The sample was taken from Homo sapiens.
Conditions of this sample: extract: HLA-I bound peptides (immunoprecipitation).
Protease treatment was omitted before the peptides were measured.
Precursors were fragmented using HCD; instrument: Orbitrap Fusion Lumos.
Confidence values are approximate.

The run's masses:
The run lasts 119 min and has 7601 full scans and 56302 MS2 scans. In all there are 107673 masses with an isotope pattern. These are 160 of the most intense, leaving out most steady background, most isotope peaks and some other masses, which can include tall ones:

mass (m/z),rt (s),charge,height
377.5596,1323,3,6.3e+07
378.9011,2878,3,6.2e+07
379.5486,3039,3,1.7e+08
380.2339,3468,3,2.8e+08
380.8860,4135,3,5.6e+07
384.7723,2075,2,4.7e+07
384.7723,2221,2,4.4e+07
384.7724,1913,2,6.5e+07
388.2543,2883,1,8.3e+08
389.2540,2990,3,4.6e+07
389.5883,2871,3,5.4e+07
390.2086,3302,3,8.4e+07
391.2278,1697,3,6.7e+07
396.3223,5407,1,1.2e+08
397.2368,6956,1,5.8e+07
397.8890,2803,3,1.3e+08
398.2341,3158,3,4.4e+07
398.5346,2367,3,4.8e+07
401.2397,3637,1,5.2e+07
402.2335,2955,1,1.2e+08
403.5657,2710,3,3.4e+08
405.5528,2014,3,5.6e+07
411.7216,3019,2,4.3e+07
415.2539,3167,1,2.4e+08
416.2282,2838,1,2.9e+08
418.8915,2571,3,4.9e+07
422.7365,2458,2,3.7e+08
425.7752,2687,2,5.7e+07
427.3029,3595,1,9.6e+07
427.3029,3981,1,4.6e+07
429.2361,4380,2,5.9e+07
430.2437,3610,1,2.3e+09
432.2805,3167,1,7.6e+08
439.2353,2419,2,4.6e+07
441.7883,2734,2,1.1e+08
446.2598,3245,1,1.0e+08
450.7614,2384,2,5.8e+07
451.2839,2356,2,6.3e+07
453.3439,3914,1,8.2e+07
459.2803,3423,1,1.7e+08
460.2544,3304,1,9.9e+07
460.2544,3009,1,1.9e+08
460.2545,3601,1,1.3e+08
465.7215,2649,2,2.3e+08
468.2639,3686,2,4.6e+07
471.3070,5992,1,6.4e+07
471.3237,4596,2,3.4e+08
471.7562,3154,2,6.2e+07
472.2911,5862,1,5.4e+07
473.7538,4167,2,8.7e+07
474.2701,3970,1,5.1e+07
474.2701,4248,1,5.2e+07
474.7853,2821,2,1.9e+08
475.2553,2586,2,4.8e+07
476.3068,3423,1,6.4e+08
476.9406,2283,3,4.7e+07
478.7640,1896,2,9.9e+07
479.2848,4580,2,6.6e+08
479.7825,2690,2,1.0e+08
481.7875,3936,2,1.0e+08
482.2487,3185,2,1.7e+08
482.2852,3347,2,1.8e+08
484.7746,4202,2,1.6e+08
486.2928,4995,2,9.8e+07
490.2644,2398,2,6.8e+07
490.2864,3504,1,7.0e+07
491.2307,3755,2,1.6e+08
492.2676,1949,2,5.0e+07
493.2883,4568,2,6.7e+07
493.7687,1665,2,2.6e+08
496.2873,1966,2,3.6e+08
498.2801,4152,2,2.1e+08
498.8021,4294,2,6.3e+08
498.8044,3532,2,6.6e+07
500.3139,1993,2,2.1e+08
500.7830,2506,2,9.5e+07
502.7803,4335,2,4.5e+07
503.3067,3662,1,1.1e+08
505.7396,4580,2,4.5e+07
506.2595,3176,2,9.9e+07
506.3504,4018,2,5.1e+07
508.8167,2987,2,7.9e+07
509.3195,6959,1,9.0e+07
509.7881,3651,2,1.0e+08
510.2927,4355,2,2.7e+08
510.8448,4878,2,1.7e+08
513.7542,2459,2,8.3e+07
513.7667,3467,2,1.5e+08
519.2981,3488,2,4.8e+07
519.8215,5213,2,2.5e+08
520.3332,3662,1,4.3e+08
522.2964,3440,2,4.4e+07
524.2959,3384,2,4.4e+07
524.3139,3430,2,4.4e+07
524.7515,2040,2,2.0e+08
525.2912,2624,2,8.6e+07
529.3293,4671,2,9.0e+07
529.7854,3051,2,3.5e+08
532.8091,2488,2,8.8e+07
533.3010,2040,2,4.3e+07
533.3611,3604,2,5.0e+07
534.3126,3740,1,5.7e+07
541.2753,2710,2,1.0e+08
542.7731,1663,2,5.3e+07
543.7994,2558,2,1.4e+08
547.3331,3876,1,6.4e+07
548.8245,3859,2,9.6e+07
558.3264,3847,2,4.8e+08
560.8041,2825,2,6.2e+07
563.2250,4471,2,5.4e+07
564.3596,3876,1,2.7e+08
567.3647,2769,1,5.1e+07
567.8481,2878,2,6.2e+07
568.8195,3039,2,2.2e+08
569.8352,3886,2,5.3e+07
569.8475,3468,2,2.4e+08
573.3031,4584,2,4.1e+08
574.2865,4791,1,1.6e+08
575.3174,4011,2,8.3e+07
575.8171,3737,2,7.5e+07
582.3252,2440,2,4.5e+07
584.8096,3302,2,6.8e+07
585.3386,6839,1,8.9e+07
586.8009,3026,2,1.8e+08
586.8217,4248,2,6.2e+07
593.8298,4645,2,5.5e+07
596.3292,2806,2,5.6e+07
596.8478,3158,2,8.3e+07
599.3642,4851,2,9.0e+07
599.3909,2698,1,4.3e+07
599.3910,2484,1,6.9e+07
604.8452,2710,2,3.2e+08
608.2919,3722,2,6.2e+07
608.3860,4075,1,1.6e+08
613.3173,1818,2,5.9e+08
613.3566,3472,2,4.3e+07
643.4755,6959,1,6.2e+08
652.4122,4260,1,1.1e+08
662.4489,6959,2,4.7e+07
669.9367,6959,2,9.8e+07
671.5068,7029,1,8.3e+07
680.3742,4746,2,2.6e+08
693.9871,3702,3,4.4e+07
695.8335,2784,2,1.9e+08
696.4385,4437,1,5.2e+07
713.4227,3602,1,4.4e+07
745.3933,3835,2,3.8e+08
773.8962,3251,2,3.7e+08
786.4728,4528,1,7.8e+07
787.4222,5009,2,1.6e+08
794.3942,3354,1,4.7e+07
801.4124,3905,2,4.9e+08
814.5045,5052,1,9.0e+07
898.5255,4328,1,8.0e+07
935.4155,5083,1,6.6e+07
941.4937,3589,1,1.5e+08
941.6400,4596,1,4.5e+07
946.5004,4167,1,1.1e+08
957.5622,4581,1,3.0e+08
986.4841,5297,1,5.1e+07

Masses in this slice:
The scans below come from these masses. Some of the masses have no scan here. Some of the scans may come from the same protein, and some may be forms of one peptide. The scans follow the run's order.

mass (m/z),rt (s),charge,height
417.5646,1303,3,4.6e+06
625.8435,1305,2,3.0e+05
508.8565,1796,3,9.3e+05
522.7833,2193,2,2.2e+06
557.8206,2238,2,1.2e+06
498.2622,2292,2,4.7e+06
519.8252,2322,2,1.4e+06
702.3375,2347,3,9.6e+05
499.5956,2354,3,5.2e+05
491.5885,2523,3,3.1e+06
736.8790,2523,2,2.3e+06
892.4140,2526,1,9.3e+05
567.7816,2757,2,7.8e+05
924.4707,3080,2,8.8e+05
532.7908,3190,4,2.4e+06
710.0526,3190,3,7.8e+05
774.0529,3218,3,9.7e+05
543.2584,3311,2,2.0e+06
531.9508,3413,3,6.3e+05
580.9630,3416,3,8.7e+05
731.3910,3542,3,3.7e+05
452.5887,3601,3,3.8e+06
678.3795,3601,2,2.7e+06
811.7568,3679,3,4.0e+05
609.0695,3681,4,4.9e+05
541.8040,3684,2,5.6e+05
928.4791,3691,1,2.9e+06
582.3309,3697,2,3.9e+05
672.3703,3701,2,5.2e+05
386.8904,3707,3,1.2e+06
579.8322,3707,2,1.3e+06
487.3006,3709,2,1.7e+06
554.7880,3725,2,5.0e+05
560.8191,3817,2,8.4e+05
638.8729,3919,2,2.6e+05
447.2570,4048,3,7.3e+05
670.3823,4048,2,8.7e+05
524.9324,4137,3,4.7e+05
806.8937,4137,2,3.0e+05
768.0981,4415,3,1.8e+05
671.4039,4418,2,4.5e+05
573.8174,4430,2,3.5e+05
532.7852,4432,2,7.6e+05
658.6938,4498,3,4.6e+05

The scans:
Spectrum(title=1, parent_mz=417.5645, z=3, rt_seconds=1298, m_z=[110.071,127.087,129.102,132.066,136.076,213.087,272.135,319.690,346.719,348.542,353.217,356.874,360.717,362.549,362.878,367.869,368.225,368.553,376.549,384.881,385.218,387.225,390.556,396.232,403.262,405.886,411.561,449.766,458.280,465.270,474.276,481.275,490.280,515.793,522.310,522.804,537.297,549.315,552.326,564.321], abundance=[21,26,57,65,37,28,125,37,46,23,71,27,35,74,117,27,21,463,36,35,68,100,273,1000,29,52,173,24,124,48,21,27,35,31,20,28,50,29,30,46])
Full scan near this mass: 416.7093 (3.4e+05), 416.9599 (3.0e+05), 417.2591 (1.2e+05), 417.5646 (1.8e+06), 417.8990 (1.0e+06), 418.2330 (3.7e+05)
Potential peptides:
#1 RDIPRYKRM[Oxidation] (prob. 0.90)
Fragment assignments: 136.08: imm. Y, 272.14: b2, 319.69: b5++, 385.22: b3, 396.23: precursor-CH4SO+++, 411.56: precursor-H2O+++, 458.28: y7-CH4SO++, 465.27: b7++, 490.28: y7++, 549.32: y4-CH4SO

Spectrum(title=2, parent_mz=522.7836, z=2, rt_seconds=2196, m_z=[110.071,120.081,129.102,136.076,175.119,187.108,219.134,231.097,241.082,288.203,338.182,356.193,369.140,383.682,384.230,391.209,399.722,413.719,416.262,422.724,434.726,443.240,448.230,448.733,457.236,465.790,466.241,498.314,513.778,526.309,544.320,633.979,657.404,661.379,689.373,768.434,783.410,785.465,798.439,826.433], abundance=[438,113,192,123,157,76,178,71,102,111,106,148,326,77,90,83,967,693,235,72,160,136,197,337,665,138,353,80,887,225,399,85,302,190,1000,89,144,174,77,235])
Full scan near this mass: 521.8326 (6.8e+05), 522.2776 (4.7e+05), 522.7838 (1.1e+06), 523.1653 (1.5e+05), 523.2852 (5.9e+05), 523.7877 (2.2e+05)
Potential peptides:
#1 GQRAIYHSL (prob. 0.99)
Fragment assignments: 110.07: imm. H, 136.08: imm. Y, 219.13: y2, 338.18: y3-H2O, 356.19: y3, 413.72: b7++, 448.23: b8-H2O++, 457.24: b8++, 498.31: a5, 513.78: precursor-H2O++, 526.31: b5, 661.38: a6, 689.37: b6, 798.44: a7, 826.43: b7

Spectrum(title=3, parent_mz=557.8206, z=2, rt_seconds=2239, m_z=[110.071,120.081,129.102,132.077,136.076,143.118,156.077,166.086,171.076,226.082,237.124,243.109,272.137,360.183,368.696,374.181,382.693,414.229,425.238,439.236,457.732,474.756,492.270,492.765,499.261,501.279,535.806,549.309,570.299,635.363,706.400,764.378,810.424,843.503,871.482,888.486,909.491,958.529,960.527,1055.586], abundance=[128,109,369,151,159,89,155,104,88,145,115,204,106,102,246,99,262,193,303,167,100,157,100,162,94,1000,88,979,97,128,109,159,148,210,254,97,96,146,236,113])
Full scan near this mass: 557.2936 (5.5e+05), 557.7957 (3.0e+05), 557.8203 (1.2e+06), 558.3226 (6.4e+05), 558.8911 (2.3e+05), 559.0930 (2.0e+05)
Potential peptides:
#1 RDVQATRVGL (prob. 0.99)
Fragment assignments: 272.14: b2, 414.23: b7++, 492.27: b9++, 499.26: b4, 549.31: precursor-NH3++, 570.30: b5, 810.42: b7-NH3, 843.50: y8, 909.49: b8-NH3, 958.53: y9

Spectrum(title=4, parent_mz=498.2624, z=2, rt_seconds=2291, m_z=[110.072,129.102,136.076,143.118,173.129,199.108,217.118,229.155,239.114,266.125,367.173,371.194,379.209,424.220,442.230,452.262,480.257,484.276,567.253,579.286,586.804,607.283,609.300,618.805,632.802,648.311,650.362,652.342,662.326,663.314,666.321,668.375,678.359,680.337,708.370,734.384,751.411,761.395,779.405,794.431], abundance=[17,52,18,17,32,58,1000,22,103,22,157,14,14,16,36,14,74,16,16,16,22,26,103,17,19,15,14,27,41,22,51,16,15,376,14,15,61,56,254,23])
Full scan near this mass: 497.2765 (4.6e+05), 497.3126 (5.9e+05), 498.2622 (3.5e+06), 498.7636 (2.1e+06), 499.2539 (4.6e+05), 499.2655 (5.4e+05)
Potential peptides:
#1 THQIEAVPT (prob. 0.99)
Fragment assignments: 110.07: imm. H, 199.11: y2-H2O, 217.12: y2, 239.11: b2, 266.13: internal-HQ, 367.17: b3, 371.19: internal-QIE, 379.21: internal-HQI, 442.23: internal-QIEA, 452.26: a4, 480.26: b4, 609.30: b5, 652.34: a6, 662.33: b6-H2O, 663.31: b6-NH3, 680.34: b6, 751.41: a7, 761.40: b7-H2O, 779.41: b7

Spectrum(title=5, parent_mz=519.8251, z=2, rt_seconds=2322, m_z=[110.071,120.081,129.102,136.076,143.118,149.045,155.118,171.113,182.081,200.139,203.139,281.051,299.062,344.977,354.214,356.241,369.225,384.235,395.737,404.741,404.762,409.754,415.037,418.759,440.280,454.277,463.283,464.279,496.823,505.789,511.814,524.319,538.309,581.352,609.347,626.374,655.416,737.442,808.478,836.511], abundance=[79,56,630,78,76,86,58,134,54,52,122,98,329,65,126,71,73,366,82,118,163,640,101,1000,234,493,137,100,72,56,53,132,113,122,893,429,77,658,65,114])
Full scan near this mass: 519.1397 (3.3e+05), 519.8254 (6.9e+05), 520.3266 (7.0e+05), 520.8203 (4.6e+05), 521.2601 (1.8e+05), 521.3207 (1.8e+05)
Potential peptides:
#1 RQVPGAKVAL (prob. 0.99)
Fragment assignments: 143.12: internal-VA-CO, 171.11: internal-VA, 200.14: internal-AK, 203.14: y2, 354.21: internal-PGAK, 356.24: a3, 369.23: b7++, 384.24: b3, 409.75: b8-H2O++, 418.76: b8++, 454.28: b9++, 463.28: b4-H2O, 524.32: internal-PGAKVA, 538.31: b5, 581.35: a6, 609.35: b6, 655.42: y7, 737.44: b7, 836.51: b8

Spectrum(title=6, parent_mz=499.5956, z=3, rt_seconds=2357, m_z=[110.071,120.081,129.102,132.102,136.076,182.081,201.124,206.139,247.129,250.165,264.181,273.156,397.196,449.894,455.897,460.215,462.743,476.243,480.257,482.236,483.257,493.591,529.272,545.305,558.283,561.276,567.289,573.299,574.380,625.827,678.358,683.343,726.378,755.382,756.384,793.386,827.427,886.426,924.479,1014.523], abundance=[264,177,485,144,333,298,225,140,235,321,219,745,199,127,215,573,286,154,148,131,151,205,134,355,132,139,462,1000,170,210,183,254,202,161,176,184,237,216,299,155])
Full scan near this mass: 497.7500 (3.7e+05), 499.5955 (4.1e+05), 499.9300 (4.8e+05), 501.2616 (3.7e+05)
Potential peptides:
#1 SDRTIPTDKHVDL (prob. 0.99)
Fragment assignments: 110.07: imm. H, 132.10: y1, 247.13: y2, 460.22: b4, 462.74: y8++, 480.26: internal-DKHV, 482.24: internal-TDKH, 483.26: y4, 493.59: precursor-H2O+++, 545.31: a5, 567.29: b10-H2O++, 573.30: b5, 625.83: b11++, 678.36: internal-PTDKHV, 683.34: b12++, 726.38: y6, 827.43: y7, 886.43: b8, 924.48: y8, 1014.52: b9

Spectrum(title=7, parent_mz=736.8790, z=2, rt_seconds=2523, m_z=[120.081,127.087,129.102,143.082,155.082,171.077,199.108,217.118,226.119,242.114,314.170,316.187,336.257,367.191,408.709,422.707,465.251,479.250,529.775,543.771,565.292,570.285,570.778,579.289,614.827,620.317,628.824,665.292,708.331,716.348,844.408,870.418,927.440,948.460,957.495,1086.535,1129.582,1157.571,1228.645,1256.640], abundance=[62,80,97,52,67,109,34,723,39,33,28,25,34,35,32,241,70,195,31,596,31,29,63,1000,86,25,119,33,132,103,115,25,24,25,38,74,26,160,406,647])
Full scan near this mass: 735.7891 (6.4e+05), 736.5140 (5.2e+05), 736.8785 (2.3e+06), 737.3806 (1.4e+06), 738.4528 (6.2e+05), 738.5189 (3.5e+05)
Compared with scan 4, the neutral mass is about 477.23 Da heavier. Recurring here: scan 4's y2. Moved by the same mass: that scan's b2 to 716.35 (b6 here), b3 to 844.41 (b7 here), b4 to 957.50 (b8 here), b5 to 1086.54 (b9 here), b6 to 1157.57 (b10 here).
Potential peptides:
#1 SSFRTHQIEAVPT (prob. 0.99)
Fragment assignments: 120.08: imm. F, 199.11: y2-H2O, 217.12: y2, 314.17: internal-IEA, 316.19: y3, 422.71: b7++, 479.25: b8++, 543.77: b9++, 570.29: b10-H2O++, 570.78: b10-NH3++, 579.29: b5, 628.82: b11++, 716.35: b6, 844.41: b7, 957.50: b8, 1086.54: b9, 1129.58: a10, 1157.57: b10, 1228.65: a11, 1256.64: b11

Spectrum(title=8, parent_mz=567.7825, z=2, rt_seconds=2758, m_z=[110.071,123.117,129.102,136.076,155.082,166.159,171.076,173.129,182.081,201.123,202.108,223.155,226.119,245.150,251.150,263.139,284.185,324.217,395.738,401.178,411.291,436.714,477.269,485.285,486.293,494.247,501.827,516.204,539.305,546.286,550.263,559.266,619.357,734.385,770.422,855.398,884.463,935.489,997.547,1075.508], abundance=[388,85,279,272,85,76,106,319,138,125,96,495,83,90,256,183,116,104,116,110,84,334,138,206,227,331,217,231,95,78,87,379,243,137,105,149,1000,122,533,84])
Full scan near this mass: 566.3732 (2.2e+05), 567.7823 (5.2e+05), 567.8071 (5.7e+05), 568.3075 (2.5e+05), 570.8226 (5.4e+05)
Potential peptides:
#1 REDDSIRPF (prob. 0.90)
Fragment assignments: 263.14: y2, 401.18: b3, 436.71: b7++, 516.20: b4, 559.27: precursor-NH3++, 619.36: y5, 734.39: y6, 855.40: b7-NH3

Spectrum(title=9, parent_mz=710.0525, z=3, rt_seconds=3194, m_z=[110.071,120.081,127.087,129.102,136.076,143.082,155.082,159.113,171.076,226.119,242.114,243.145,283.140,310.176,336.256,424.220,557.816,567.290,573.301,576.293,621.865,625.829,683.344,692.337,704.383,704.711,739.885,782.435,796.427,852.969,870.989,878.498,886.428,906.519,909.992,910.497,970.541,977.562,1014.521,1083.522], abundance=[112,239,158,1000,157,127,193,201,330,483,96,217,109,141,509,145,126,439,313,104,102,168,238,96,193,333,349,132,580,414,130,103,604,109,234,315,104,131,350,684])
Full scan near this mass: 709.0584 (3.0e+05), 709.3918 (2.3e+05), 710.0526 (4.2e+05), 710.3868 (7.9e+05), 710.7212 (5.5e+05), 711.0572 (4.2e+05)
Compared with scan 6, the neutral mass is about 631.37 Da heavier. The peaks in common include that scan's b5, b8, b9, b11++ and b12++. Moved by the same mass: that scan's y2 to 878.50 (y7 here).
Potential peptides:
#1 SDRTIPTDKHVDLLINKY (prob. 0.99)
Fragment assignments: 110.07: imm. H, 136.08: imm. Y, 243.15: internal-NK, 310.18: y2, 424.22: y3, 557.82: y9++, 567.29: b10-H2O++, 573.30: b5, 576.29: b10++, 621.87: y10++, 625.83: b11++, 683.34: b12++, 704.38: precursor-NH3+++, 704.71: precursor-NH3+++ isotope, 739.89: b13++, 796.43: b14++, 852.97: b15++, 878.50: y7, 886.43: b8, 909.99: b16++, 910.50: b16++ isotope, 977.56: y8, 1014.52: b9

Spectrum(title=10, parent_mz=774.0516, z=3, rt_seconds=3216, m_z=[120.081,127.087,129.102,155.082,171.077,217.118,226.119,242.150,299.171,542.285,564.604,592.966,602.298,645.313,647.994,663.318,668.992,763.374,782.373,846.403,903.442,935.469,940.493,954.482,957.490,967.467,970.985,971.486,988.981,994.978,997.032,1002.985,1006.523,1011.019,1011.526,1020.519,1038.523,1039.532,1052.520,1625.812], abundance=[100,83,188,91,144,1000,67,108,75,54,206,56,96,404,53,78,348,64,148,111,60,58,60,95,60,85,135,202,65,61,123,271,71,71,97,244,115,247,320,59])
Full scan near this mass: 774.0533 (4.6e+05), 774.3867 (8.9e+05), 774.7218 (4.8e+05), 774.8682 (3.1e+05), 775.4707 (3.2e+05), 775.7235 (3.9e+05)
Against scan 7, the neutral mass is about 847.39 Da heavier. Recurring here: scan 7's y2. Moved by the same mass, divided by the ion's charge: that scan's b7++ to 846.40 (b15++ here), b9++ to 967.47 (b17++ here), b11++ to 1052.52 (b19++ here).
Potential peptides:
#1 KM[Oxidation]GFPEAASSFRTHQIEAVPT (prob. 0.90)
Fragment assignments: 120.08: imm. F, 217.12: y2, 542.29: internal-FRTH, 663.32: b12++, 782.37: b14++, 846.40: b15++, 967.47: b17++, 1002.99: b18++, 1052.52: b19++

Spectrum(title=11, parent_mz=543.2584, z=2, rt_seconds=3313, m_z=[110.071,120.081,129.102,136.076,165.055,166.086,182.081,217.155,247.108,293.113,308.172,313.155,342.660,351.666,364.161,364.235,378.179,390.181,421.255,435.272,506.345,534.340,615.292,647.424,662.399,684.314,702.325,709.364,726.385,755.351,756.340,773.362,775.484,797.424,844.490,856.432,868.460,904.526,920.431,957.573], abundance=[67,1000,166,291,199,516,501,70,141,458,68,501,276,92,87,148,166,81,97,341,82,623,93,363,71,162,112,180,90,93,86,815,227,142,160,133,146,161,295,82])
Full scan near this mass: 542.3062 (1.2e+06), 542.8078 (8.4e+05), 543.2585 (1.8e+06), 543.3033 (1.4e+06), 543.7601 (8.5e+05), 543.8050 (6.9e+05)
Potential peptides:
#1 KM[Oxidation]NPQSAFF (prob. 0.99)
Fragment assignments: 120.08: imm. F, 166.09: y1, 313.16: y2, 342.66: b6-H2O++, 351.67: b6++, 378.18: b7-H2O++, 390.18: b3, 615.29: b5, 684.31: b6-H2O, 702.33: b6, 709.36: b7-CH4SO, 755.35: b7-H2O, 756.34: b7-NH3, 773.36: b7, 856.43: b8-CH4SO, 920.43: b8
Likely co-fragmented peptide: IIHAVIQEY (2+, m/z 543.30): 182.08: y1, 364.24: b3, 435.27: b4, 534.34: b5, 647.42: b6, 775.48: b7, 904.53: b8

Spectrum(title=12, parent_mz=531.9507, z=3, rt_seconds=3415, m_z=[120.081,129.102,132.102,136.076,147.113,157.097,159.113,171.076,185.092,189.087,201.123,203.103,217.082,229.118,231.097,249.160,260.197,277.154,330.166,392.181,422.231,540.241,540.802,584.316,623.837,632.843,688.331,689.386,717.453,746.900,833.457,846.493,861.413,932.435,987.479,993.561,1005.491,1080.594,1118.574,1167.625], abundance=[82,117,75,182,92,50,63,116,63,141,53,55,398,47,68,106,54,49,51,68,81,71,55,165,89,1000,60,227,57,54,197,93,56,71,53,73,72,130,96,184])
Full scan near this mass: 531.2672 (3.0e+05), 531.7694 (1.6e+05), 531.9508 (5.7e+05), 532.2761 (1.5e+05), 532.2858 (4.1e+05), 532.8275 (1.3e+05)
Potential peptides:
#1 TDLPSSFEEKSIIK (prob. 0.99)
Fragment assignments: 120.08: imm. F, 129.10: y1-H2O, 147.11: y1, 157.10: internal-PS-CO, 185.09: internal-PS, 189.09: a2, 201.12: internal-SI, 217.08: b2, 229.12: internal-DL, 260.20: y2, 330.17: b3, 422.23: y11+++, 540.80: y9++, 584.32: y10++, 623.84: y11-H2O++, 632.84: y11++, 689.39: y12++, 717.45: y6, 746.90: y13++, 846.49: y7, 993.56: y8, 1080.59: y9, 1167.63: y10

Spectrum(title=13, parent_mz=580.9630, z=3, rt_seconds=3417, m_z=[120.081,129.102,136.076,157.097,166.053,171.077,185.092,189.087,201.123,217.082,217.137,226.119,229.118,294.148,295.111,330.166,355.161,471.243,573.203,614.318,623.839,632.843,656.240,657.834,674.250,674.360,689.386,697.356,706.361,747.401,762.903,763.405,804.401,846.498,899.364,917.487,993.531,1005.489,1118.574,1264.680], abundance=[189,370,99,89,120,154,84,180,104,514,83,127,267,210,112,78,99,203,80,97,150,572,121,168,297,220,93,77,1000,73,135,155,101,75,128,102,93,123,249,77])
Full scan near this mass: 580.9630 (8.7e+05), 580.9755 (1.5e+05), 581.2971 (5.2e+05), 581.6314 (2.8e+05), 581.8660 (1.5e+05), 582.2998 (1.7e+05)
Relative to scan 12, the neutral mass is about 147.04 Da heavier. The peaks in common include that scan's b2 and b3. Moved by the same mass, divided by the ion's charge: that scan's y1 to 294.15 (y2 here), y7 to 993.53 (y8 here), y9++ to 614.32 (y10++ here), y10++ to 657.83 (y11++ here), y11++ to 706.36 (y12++ here).
Potential peptides:
#1 TDLPSSFEEKSIIKM[Oxidation] (prob. 0.99)
Fragment assignments: 120.08: imm. F, 166.05: y1, 189.09: a2, 217.08: b2, 294.15: y2, 330.17: b3, 471.24: y12+++, 614.32: y10++, 657.83: y11++, 674.36: y12-CH4SO++, 697.36: y12-H2O++, 706.36: y12++, 762.90: y13++, 763.41: y13++ isotope, 993.53: y8

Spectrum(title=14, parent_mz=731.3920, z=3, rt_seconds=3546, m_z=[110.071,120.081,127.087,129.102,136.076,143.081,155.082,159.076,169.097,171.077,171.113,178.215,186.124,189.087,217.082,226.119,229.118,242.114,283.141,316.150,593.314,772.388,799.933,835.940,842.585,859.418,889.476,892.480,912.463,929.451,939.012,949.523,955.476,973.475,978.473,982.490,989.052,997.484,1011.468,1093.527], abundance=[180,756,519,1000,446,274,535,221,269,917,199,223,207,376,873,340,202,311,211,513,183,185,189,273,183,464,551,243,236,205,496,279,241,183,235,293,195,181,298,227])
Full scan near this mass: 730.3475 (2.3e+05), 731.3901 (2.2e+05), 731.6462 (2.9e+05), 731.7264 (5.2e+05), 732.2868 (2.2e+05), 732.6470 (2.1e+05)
Potential peptides:
#1 SEVVGSGKDGRILKEDILNY (prob. 0.90)
Fragment assignments: 136.08: imm. Y, 189.09: a2, 217.08: b2, 316.15: b3, 593.31: b12++, 835.94: b16++, 859.42: b9, 889.48: y16++, 892.48: b17++, 939.01: y17++

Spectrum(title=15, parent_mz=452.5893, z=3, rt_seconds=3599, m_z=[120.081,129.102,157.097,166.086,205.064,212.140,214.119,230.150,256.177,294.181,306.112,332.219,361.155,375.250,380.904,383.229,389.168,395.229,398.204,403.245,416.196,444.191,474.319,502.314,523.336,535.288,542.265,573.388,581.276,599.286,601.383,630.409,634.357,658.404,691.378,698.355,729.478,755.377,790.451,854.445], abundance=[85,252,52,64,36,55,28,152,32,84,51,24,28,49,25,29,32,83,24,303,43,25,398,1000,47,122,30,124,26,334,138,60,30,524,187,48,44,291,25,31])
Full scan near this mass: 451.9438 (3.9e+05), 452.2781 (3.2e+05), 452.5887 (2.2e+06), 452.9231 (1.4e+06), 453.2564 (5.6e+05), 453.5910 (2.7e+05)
Potential peptides:
#1 RVFVVGVGM[Oxidation]TKF (prob. 0.99)
Fragment assignments: 120.08: b2-NH3++, 129.10: internal-VG-CO, 157.10: internal-VG, 166.09: y1, 205.06: internal-GM[Oxidation], 212.14: internal-TK-H2O, 214.12: internal-GVG, 230.15: internal-TK, 256.18: b2, 294.18: y2, 306.11: internal-GM[Oxidation]T, 361.16: internal-GVGM[Oxidation], 375.25: a3, 395.23: y3, 403.25: b3, 474.32: a4, 502.31: b4, 535.29: y5-CH4SO, 542.27: y4, 573.39: a5, 581.28: y5-H2O, 599.29: y5, 601.38: b5, 630.41: a6, 634.36: y6-CH4SO, 658.40: b6, 691.38: y7-CH4SO, 698.36: y6, 755.38: y7, 790.45: y8-CH4SO, 854.45: y8

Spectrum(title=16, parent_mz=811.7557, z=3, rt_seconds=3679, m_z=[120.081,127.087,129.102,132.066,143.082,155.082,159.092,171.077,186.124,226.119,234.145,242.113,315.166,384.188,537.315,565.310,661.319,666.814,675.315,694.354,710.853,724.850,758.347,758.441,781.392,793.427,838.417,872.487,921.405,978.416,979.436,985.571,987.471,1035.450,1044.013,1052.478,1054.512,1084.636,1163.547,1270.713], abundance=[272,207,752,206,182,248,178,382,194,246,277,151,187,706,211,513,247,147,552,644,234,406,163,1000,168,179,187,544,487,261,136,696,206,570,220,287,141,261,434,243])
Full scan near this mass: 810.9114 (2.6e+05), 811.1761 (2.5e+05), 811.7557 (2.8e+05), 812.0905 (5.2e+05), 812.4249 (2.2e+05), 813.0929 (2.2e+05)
Potential peptides:
#1 VDRGDNTYGGKWVINPSGGLISK (prob. 0.99)
Fragment assignments: 129.10: y1-H2O, 159.09: imm. W, 186.12: internal-GK, 234.15: y2, 242.11: internal-PSG, 315.17: internal-SGGL, 675.32: b12++, 724.85: b13++, 758.35: b7, 758.44: y8, 781.39: b14++, 838.42: b15++, 872.49: y9, 921.41: b8, 978.42: b9, 985.57: y10, 987.47: b19++, 1035.45: b10, 1044.01: b20++, 1084.64: y11, 1163.55: b11, 1270.71: y12

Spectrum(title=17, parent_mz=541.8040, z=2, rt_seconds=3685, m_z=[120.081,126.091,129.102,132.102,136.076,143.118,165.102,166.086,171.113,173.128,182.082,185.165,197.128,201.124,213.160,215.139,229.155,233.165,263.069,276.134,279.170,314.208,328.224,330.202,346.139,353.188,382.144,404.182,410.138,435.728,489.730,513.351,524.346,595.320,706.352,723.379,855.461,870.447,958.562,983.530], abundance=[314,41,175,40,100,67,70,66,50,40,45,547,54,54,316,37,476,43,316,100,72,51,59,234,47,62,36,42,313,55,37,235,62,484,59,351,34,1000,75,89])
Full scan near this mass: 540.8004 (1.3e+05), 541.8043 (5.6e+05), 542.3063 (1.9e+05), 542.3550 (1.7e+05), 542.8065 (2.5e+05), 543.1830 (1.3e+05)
Potential peptides:
#1 VIFQGSIRY (prob. 0.99)
Fragment assignments: 120.08: imm. F, 136.08: imm. Y, 173.13: internal-SI-CO, 182.08: y1, 185.17: a2, 201.12: internal-SI, 213.16: b2, 276.13: internal-FQ, 353.19: y6-H2O++, 435.73: y7++, 595.32: y5, 706.35: y6-NH3, 723.38: y6, 870.45: y7, 983.53: y8

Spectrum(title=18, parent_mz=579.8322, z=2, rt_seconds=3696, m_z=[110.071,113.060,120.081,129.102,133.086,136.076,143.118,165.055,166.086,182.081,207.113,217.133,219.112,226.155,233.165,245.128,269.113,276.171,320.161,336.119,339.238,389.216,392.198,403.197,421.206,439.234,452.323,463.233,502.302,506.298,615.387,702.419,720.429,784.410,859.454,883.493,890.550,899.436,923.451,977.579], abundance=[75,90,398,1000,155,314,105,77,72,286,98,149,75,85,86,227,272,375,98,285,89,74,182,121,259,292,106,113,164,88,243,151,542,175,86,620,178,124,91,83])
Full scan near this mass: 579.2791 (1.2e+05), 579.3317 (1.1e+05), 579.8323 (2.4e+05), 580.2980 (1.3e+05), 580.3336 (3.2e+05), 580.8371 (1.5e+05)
Potential peptides:
#1 FKYPKLISY (prob. 0.99)
Fragment assignments: 120.08: imm. F, 136.08: imm. Y, 182.08: y1, 226.16: internal-PK, 269.11: y2, 276.17: b2, 339.24: internal-PKL, 389.22: internal-KYP, 439.23: b3, 452.32: internal-PKLI, 502.30: internal-YPKL, 506.30: y8++, 702.42: y6-H2O, 720.43: y6, 883.49: y7, 890.55: b7, 977.58: b8

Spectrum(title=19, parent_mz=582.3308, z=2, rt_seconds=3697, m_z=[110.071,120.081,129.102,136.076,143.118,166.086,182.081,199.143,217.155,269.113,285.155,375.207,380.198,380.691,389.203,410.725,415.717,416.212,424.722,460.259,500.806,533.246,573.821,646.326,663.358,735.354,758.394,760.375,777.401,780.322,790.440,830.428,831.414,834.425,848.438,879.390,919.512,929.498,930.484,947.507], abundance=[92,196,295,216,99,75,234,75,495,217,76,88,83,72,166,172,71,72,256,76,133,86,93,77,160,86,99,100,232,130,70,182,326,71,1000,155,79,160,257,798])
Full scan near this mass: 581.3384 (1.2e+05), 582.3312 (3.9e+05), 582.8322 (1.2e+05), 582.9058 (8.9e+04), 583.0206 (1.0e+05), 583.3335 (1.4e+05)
Potential peptides:
#1 QHNLGIGGAVVV (prob. 0.90)
Fragment assignments: 110.07: imm. H, 199.14: y2-H2O, 217.16: y2, 285.16: internal-NLG, 380.20: b8-H2O++, 380.69: b8-NH3++, 389.20: b8++, 415.72: b9-H2O++, 416.21: b9-NH3++, 424.72: b9++, 533.25: b5-NH3, 573.82: precursor-NH3++, 646.33: b6-NH3, 663.36: b6, 760.38: b8-NH3, 777.40: b8, 830.43: b9-H2O, 831.41: b9-NH3, 848.44: b9, 919.51: a10, 929.50: b10-H2O, 930.48: b10-NH3, 947.51: b10

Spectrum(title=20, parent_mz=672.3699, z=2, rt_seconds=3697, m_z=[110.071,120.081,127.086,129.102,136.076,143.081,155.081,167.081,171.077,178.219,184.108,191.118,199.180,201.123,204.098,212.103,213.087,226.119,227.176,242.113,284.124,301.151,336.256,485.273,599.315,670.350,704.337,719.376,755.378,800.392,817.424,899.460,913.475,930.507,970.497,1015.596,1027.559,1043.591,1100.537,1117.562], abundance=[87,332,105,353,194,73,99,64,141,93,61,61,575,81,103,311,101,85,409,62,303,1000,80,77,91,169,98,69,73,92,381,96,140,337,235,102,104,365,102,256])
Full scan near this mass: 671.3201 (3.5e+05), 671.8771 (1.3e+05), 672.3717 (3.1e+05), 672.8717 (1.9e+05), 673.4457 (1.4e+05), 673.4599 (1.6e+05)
Potential peptides:
#1 LLFANKQDLPNA (prob. 0.99)
Fragment assignments: 120.08: imm. F, 184.11: internal-PN-CO, 199.18: a2, 204.10: y2, 212.10: internal-PN, 227.18: b2, 284.12: y3-NH3, 301.15: y3, 485.27: internal-KQDL, 899.46: y8, 913.48: b8-NH3, 930.51: b8, 970.50: y9, 1015.60: a9, 1043.59: b9, 1100.54: y10-NH3, 1117.56: y10

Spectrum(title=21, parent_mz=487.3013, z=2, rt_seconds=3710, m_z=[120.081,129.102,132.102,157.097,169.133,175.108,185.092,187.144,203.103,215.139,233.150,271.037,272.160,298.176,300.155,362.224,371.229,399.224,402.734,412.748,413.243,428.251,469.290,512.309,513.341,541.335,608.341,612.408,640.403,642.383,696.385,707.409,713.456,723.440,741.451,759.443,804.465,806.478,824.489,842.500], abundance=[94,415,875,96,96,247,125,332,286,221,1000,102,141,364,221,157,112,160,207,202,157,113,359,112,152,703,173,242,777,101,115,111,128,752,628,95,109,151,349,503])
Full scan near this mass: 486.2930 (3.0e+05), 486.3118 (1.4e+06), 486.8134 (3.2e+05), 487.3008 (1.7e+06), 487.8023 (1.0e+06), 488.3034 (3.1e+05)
Potential peptides:
#1 KLGEIVTTI (prob. 0.99)
Fragment assignments: 132.10: y1, 175.11: internal-TT-CO, 185.09: internal-TT-H2O, 203.10: internal-TT, 215.14: y2-H2O, 233.15: y2, 300.16: internal-LGE, 362.22: b7-H2O++, 371.23: b7++, 399.22: internal-GEIV, 412.75: b8-H2O++, 413.24: b8-NH3++, 428.25: b4, 513.34: a5, 541.34: b5, 612.41: a6, 640.40: b6, 713.46: a7, 723.44: b7-H2O, 741.45: b7, 824.49: b8-H2O, 842.50: b8

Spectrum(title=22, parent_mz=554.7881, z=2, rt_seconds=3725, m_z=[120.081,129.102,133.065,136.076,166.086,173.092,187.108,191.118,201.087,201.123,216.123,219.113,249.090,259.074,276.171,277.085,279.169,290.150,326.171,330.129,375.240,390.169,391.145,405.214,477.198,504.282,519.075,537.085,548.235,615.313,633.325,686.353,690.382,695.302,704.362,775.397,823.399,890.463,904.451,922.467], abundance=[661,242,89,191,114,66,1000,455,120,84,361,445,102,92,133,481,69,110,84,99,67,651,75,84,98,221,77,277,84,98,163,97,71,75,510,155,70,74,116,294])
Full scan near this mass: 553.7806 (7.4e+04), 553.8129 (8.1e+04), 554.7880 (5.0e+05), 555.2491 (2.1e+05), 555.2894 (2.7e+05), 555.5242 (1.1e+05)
Potential peptides:
#1 FAAEEFKVPA (prob. 0.99)
Fragment assignments: 120.08: imm. F, 173.09: internal-AE-CO, 187.11: y2, 191.12: a2, 201.09: internal-AE, 219.11: b2, 276.17: internal-FK, 290.15: b3, 330.13: internal-AEE, 375.24: internal-FKV, 405.21: internal-EFK, 477.20: internal-AEEF, 504.28: internal-EFKV, 548.24: b5, 690.38: y6, 695.30: b6, 823.40: b7, 890.46: y8, 904.45: b8-H2O, 922.47: b8

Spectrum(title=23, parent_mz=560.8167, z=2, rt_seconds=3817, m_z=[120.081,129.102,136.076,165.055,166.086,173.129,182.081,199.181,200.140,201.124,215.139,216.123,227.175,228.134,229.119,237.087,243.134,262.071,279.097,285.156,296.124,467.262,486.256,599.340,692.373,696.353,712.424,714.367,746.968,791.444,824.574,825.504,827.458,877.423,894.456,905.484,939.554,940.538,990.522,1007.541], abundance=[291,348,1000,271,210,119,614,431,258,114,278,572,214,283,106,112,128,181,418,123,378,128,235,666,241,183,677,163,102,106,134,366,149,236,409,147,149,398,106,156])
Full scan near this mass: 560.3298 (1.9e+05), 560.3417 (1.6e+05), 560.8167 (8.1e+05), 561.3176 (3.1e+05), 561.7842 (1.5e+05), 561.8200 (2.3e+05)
Potential peptides:
#1 ILKEDILNY (prob. 0.99)
Fragment assignments: 136.08: imm. Y, 182.08: y1, 199.18: a2, 200.14: internal-LN-CO, 201.12: internal-DI-CO, 227.18: b2, 228.13: internal-LN, 229.12: internal-DI, 279.10: y2-NH3, 296.12: y2, 486.26: internal-LKED, 599.34: b5, 712.42: b6, 825.50: b7, 877.42: y7-NH3, 894.46: y7, 939.55: b8, 990.52: y8-NH3, 1007.54: y8

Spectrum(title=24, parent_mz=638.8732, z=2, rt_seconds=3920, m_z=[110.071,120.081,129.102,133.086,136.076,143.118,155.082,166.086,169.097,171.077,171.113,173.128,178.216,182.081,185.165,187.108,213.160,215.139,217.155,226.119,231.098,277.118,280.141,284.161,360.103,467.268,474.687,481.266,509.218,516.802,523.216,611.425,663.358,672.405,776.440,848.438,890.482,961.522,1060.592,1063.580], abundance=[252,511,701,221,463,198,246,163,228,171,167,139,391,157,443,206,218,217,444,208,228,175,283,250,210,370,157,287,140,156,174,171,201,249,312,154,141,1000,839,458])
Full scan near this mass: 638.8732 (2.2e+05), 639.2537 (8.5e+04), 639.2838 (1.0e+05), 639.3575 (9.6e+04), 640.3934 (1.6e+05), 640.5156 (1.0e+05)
Compared with scan 19, the neutral mass is about 113.08 Da heavier. Recurring here: that scan's y2. Shifted by that mass, divided by the ion's charge: that scan's b6 to 776.44 (b7 here), b8 to 890.48 (b9 here), b9 to 961.52 (b10 here), b9++ to 481.27 (b10++ here), b10 to 1060.59 (b11 here).
Potential peptides:
#1 LQHNLGIGGAVVV (prob. 0.90)
Fragment assignments: 110.07: imm. H, 217.16: y2, 481.27: b10++, 663.36: b6, 776.44: b7, 890.48: b9, 961.52: b10, 1060.59: b11

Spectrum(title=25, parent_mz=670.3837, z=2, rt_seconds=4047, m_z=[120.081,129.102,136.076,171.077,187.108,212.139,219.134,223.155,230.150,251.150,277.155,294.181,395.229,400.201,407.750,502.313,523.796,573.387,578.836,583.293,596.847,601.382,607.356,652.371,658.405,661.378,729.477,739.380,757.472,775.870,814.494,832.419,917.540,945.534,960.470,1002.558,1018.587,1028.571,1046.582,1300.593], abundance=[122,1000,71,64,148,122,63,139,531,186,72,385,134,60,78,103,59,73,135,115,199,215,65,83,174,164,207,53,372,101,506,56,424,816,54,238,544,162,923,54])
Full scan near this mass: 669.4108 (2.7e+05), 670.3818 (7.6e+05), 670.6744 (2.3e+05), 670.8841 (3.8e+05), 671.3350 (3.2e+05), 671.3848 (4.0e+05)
Relative to scan 15, this peptide measures about 15.99 Da lighter. Recurring here: scan 15's b4, b5, b6, y2 and y3. Moved by the same mass: scan 15's y5 to 583.29, y7 to 739.38.
Potential peptides:
#1 RVFVVGVGMTKF (prob. 0.99)
Fragment assignments: 120.08: imm. F, 212.14: internal-TK-H2O, 230.15: internal-TK, 277.16: y2-NH3, 294.18: y2, 395.23: y3, 407.75: b8++, 502.31: b4, 523.80: b10++, 573.39: a5, 578.84: b11-H2O++, 583.29: y5, 601.38: b5, 658.41: b6, 661.38: precursor-H2O++, 729.48: a7, 739.38: y7, 757.47: b7, 814.49: b8, 917.54: a9, 945.53: b9, 1018.59: a10, 1028.57: b10-H2O, 1046.58: b10

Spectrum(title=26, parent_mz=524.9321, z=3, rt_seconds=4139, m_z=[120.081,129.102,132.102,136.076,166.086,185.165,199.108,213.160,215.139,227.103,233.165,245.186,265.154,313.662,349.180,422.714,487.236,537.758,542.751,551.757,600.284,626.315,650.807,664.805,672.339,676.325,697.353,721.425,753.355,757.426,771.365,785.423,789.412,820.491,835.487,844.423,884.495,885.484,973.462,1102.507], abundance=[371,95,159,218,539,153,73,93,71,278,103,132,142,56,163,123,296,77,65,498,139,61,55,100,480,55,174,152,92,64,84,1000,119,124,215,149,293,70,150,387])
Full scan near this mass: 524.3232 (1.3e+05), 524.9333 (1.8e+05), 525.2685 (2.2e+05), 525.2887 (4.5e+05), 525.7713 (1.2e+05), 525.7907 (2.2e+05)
Potential peptides:
#1 RGGHFAAFEEPELL (prob. 0.99)
Fragment assignments: 120.08: imm. F, 132.10: y1, 245.19: y2, 313.66: b6++, 349.18: b7++, 422.71: b8++, 487.24: b9++, 542.75: b10-H2O++, 551.76: b10++, 600.28: b11++, 626.32: b6, 664.81: b12++, 697.35: b7, 844.42: b8, 973.46: b9, 1102.51: b10

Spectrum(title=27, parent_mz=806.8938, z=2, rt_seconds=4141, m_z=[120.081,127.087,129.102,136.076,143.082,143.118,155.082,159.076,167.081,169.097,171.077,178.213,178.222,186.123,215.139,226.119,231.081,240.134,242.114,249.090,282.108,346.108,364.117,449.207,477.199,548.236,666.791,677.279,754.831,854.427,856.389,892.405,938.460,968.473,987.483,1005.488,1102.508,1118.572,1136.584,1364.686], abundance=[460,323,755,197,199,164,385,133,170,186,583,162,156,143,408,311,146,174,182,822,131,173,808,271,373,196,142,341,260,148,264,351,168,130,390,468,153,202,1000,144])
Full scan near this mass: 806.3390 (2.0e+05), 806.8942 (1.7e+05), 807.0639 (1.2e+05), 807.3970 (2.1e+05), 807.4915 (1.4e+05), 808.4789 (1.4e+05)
Potential peptides:
#1 M[Oxidation]TDLPSSFEEKSII (prob. 0.60)
#2 anything else (prob. 0.40)
Fragment assignments: 120.08: imm. F, 231.08: b2-H2O, 249.09: b2, 346.11: b3-H2O, 364.12: b3, 449.21: a4, 477.20: b4, 548.24: internal-PSSFE, 677.28: internal-PSSFEE, 1118.57: y10-H2O, 1136.58: y10, 1364.69: y12

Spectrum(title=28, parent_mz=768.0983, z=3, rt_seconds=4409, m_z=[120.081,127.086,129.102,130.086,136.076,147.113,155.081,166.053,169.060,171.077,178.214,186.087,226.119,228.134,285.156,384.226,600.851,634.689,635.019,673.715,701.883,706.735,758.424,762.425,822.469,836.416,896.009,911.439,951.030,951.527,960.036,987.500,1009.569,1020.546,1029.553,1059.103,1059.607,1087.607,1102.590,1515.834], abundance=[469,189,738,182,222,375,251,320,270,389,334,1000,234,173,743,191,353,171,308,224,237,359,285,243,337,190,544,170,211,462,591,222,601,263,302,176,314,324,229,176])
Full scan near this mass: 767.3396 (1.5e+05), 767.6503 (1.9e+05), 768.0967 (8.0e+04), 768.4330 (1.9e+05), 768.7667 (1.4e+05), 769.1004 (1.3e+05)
Potential peptides:
#1 GQVVQFKLSDIGEGIREVTVK (prob. 0.99)
Fragment assignments: 120.08: imm. F, 129.10: y1-H2O, 130.09: y1-NH3, 147.11: y1, 169.06: b2-NH3, 186.09: b2, 228.13: internal-QV, 285.16: b3, 384.23: b4, 600.85: y11++, 701.88: y13++, 758.42: y14++, 762.43: precursor-NH3+++, 822.47: y15++, 896.01: y16++, 951.03: y17-H2O++, 951.53: y17-NH3++, 960.04: y17++, 1009.57: y18++, 1020.55: b19-NH3++, 1059.10: y19++, 1059.61: y19++ isotope, 1087.61: y10, 1102.59: b10, 1515.83: y14

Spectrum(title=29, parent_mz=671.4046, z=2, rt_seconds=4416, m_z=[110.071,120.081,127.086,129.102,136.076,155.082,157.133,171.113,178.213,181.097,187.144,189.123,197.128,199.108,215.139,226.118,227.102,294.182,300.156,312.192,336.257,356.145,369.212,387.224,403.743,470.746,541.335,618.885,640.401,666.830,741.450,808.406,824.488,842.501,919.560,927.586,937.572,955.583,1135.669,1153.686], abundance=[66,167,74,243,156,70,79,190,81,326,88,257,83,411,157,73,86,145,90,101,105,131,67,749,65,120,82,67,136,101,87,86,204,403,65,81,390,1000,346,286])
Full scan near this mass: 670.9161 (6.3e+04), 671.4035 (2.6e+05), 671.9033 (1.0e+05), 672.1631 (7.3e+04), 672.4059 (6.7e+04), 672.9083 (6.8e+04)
Compared with scan 21, the neutral mass is about 368.21 Da heavier. The peaks in common include scan 21's b5, b6, b7 and b8.
Potential peptides:
#1 KLGEIVTTIPTIG (prob. 0.99)
Fragment assignments: 171.11: y2-H2O, 181.10: internal-PT-H2O, 187.14: internal-TI-CO, 189.12: y2, 197.13: internal-TI-H2O, 199.11: internal-PT, 215.14: internal-TI, 300.16: internal-LGE, 312.19: b6-NH3++, 369.21: y4-H2O, 387.22: y4, 541.34: b5, 640.40: b6, 741.45: b7, 824.49: b8-H2O, 842.50: b8, 927.59: a9, 937.57: b9-H2O, 955.58: b9, 1135.67: b11-H2O, 1153.69: b11

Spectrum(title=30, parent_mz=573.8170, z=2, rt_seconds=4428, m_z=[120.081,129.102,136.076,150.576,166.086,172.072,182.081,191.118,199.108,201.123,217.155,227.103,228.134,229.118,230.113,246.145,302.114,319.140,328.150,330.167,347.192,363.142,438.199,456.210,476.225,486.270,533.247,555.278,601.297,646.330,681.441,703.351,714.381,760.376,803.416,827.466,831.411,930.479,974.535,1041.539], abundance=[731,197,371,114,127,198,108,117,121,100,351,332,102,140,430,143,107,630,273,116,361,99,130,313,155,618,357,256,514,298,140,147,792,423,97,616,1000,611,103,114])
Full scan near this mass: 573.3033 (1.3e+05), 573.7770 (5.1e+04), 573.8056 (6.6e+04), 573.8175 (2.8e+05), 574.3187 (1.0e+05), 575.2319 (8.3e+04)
Compared with scan 19, this peptide measures about 17.03 Da lighter. The peaks in common include scan 19's y2. Shifted by that mass: that scan's b6 to 646.33, b8 to 760.38, b9 to 831.41, b10 to 930.48.
Potential peptides:
#1 [Gln->pyro-Glu]-QHNLGIGGAVVV (prob. 0.99)
Fragment assignments: 217.16: y2, 228.13: internal-GIG, 363.14: b3, 476.23: b4, 533.25: b5, 646.33: b6, 703.35: b7, 760.38: b8, 803.42: a9, 831.41: b9, 930.48: b10

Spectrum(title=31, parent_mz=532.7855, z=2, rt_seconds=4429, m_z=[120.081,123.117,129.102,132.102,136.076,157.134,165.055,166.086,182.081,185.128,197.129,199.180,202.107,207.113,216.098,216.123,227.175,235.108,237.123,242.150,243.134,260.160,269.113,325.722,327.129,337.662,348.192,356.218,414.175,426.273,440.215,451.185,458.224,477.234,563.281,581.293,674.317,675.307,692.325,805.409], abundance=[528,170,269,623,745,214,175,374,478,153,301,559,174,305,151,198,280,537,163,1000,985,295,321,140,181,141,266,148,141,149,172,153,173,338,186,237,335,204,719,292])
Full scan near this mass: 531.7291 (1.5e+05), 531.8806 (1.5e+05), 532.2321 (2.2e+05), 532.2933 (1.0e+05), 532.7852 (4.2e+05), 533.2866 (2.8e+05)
Potential peptides:
#1 YAIESQLQL (prob. 0.99)
Fragment assignments: 132.10: y1, 136.08: imm. Y, 157.13: internal-AI-CO, 185.13: internal-AI, 207.11: a2, 216.10: internal-SQ, 235.11: b2, 242.15: y2-H2O, 243.13: y2-NH3, 260.16: y2, 348.19: b3, 356.22: y3-NH3, 458.22: internal-IESQ, 477.23: b4, 674.32: b6-H2O, 692.33: b6, 805.41: b7

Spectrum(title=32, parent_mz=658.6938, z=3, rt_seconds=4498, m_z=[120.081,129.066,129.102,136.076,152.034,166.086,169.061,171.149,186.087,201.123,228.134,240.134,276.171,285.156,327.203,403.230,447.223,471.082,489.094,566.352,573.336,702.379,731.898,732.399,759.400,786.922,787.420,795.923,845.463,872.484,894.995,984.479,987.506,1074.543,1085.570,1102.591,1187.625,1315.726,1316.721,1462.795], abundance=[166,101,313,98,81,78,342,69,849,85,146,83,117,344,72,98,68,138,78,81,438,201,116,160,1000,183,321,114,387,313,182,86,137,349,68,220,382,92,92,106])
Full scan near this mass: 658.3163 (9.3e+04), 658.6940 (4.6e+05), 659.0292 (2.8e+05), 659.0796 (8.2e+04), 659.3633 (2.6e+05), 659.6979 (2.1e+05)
Against scan 28, this peptide measures about 328.21 Da lighter. The peaks in common include that scan's b2, b3 and b10. Shifted by that mass, divided by the ion's charge: scan 28's y10 to 759.40 (y7 here), y14 to 1187.63 (y11 here), y16++ to 731.90 (y13++ here), y17++ to 795.92 (y14++ here), y18++ to 845.46 (y15++ here).
Potential peptides:
#1 GQVVQFKLSDIGEGIREV (prob. 0.99)
Fragment assignments: 120.08: imm. F, 169.06: b2-NH3, 186.09: b2, 201.12: internal-LS, 228.13: internal-QV, 276.17: internal-FK, 285.16: b3, 327.20: internal-QVV, 403.23: y3, 573.34: y5, 702.38: y6, 731.90: y13++, 732.40: y13++ isotope, 759.40: y7, 786.92: y14-H2O++, 787.42: y14-NH3++, 795.92: y14++, 845.46: y15++, 872.48: y8, 895.00: y16++, 987.51: y9, 1074.54: y10, 1085.57: b10-NH3, 1102.59: b10, 1187.63: y11, 1315.73: y12, 1316.72: y12 isotope, 1462.80: y13

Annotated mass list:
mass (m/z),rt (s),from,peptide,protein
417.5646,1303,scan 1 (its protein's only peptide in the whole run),RDIPRYKRM[Oxidation],PLXNB1 (rests on one peptide)
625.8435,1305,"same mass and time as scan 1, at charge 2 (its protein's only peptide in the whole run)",RDIPRYKRM[Oxidation],PLXNB1 (rests on one peptide)
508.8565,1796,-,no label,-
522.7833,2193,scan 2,GQRAIYHSL,SCP2
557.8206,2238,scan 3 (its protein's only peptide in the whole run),RDVQATRVGL,CHTF18 (rests on one peptide)
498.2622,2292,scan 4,THQIEAVPT,SCP2
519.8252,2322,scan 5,RQVPGAKVAL,SCP2
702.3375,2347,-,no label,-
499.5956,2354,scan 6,SDRTIPTDKHVDL,SCP2
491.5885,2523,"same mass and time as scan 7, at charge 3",SSFRTHQIEAVPT,SCP2
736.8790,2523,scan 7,SSFRTHQIEAVPT,SCP2
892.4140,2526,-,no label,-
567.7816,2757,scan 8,REDDSIRPF,EPHX1
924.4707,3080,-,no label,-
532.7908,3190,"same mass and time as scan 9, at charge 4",SDRTIPTDKHVDLLINKY,SCP2
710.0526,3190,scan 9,SDRTIPTDKHVDLLINKY,SCP2
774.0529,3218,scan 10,KM[Oxidation]GFPEAASSFRTHQIEAVPT,SCP2
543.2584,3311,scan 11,KM[Oxidation]NPQSAFF,SCP2
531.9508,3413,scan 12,TDLPSSFEEKSIIK,SCP2
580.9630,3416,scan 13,TDLPSSFEEKSIIKM[Oxidation],SCP2
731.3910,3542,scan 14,SEVVGSGKDGRILKEDILNY,DBT
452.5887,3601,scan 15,RVFVVGVGM[Oxidation]TKF,SCP2
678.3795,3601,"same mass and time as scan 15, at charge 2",RVFVVGVGM[Oxidation]TKF,SCP2
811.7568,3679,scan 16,VDRGDNTYGGKWVINPSGGLISK,SCP2
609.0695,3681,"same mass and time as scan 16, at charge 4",VDRGDNTYGGKWVINPSGGLISK,SCP2
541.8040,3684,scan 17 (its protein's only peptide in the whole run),VIFQGSIRY,KIAA0930 (rests on one peptide)
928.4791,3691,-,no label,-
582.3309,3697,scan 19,QHNLGIGGAVVV,SCP2
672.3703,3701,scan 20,LLFANKQDLPNA,ARF4
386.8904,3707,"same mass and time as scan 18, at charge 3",FKYPKLISY,EPHX1
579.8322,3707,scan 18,FKYPKLISY,EPHX1
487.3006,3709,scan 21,KLGEIVTTI,ARF4 (or a close relative)
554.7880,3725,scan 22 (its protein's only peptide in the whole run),FAAEEFKVPA,UFM1 (rests on one peptide)
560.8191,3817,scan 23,ILKEDILNY,DBT
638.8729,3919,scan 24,LQHNLGIGGAVVV,SCP2
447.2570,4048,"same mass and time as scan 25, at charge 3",RVFVVGVGMTKF,SCP2
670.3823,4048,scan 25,RVFVVGVGMTKF,SCP2
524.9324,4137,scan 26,RGGHFAAFEEPELL,EPHX1
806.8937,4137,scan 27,M[Oxidation]TDLPSSFEEKSII (uncertain),"SCP2, if the peptide is right"
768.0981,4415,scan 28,GQVVQFKLSDIGEGIREVTVK,DBT
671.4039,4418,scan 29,KLGEIVTTIPTIG,ARF4 (or a close relative)
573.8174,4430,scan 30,[Gln->pyro-Glu]-QHNLGIGGAVVV,SCP2
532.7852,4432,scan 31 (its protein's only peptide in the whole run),YAIESQLQL,KYNU (rests on one peptide)
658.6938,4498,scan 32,GQVVQFKLSDIGEGIREV,DBT

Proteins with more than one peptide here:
- Scans 2, 4, 5, 6, 7, 9, 10, 11, 12, 13, 15, 16, 19, 24, 25 and 30: 14 peptides of Sterol carrier protein 2 (SCP2, P22307). These scans cover residues 13-24, 72-80, 134-151, 261-275, 331-353, 379-400, 404-424 and 511-519 of its 547 residues. Scan 27 may belong here too.
- Scans 8, 18 and 26: 3 peptides of Epoxide hydrolase 1 (EPHX1, P07099). These scans cover residues 43-51, 415-423 and 428-441 of its 455 residues.
- Scans 14, 23, 28 and 32: 4 peptides of Lipoamide acyltransferase component of branched-chain alpha-keto acid dehydrogenase complex, mitochondrial (DBT, P11182). These scans cover residues 62-82 and 189-208 of its 482 residues.
- Scans 20, 21 and 29: 3 peptides of ADP-ribosylation factor 4 (ARF4, P18085). These scans cover residues 38-50 and 122-133 of its 180 residues. 2 of the peptides could also come from a close relative.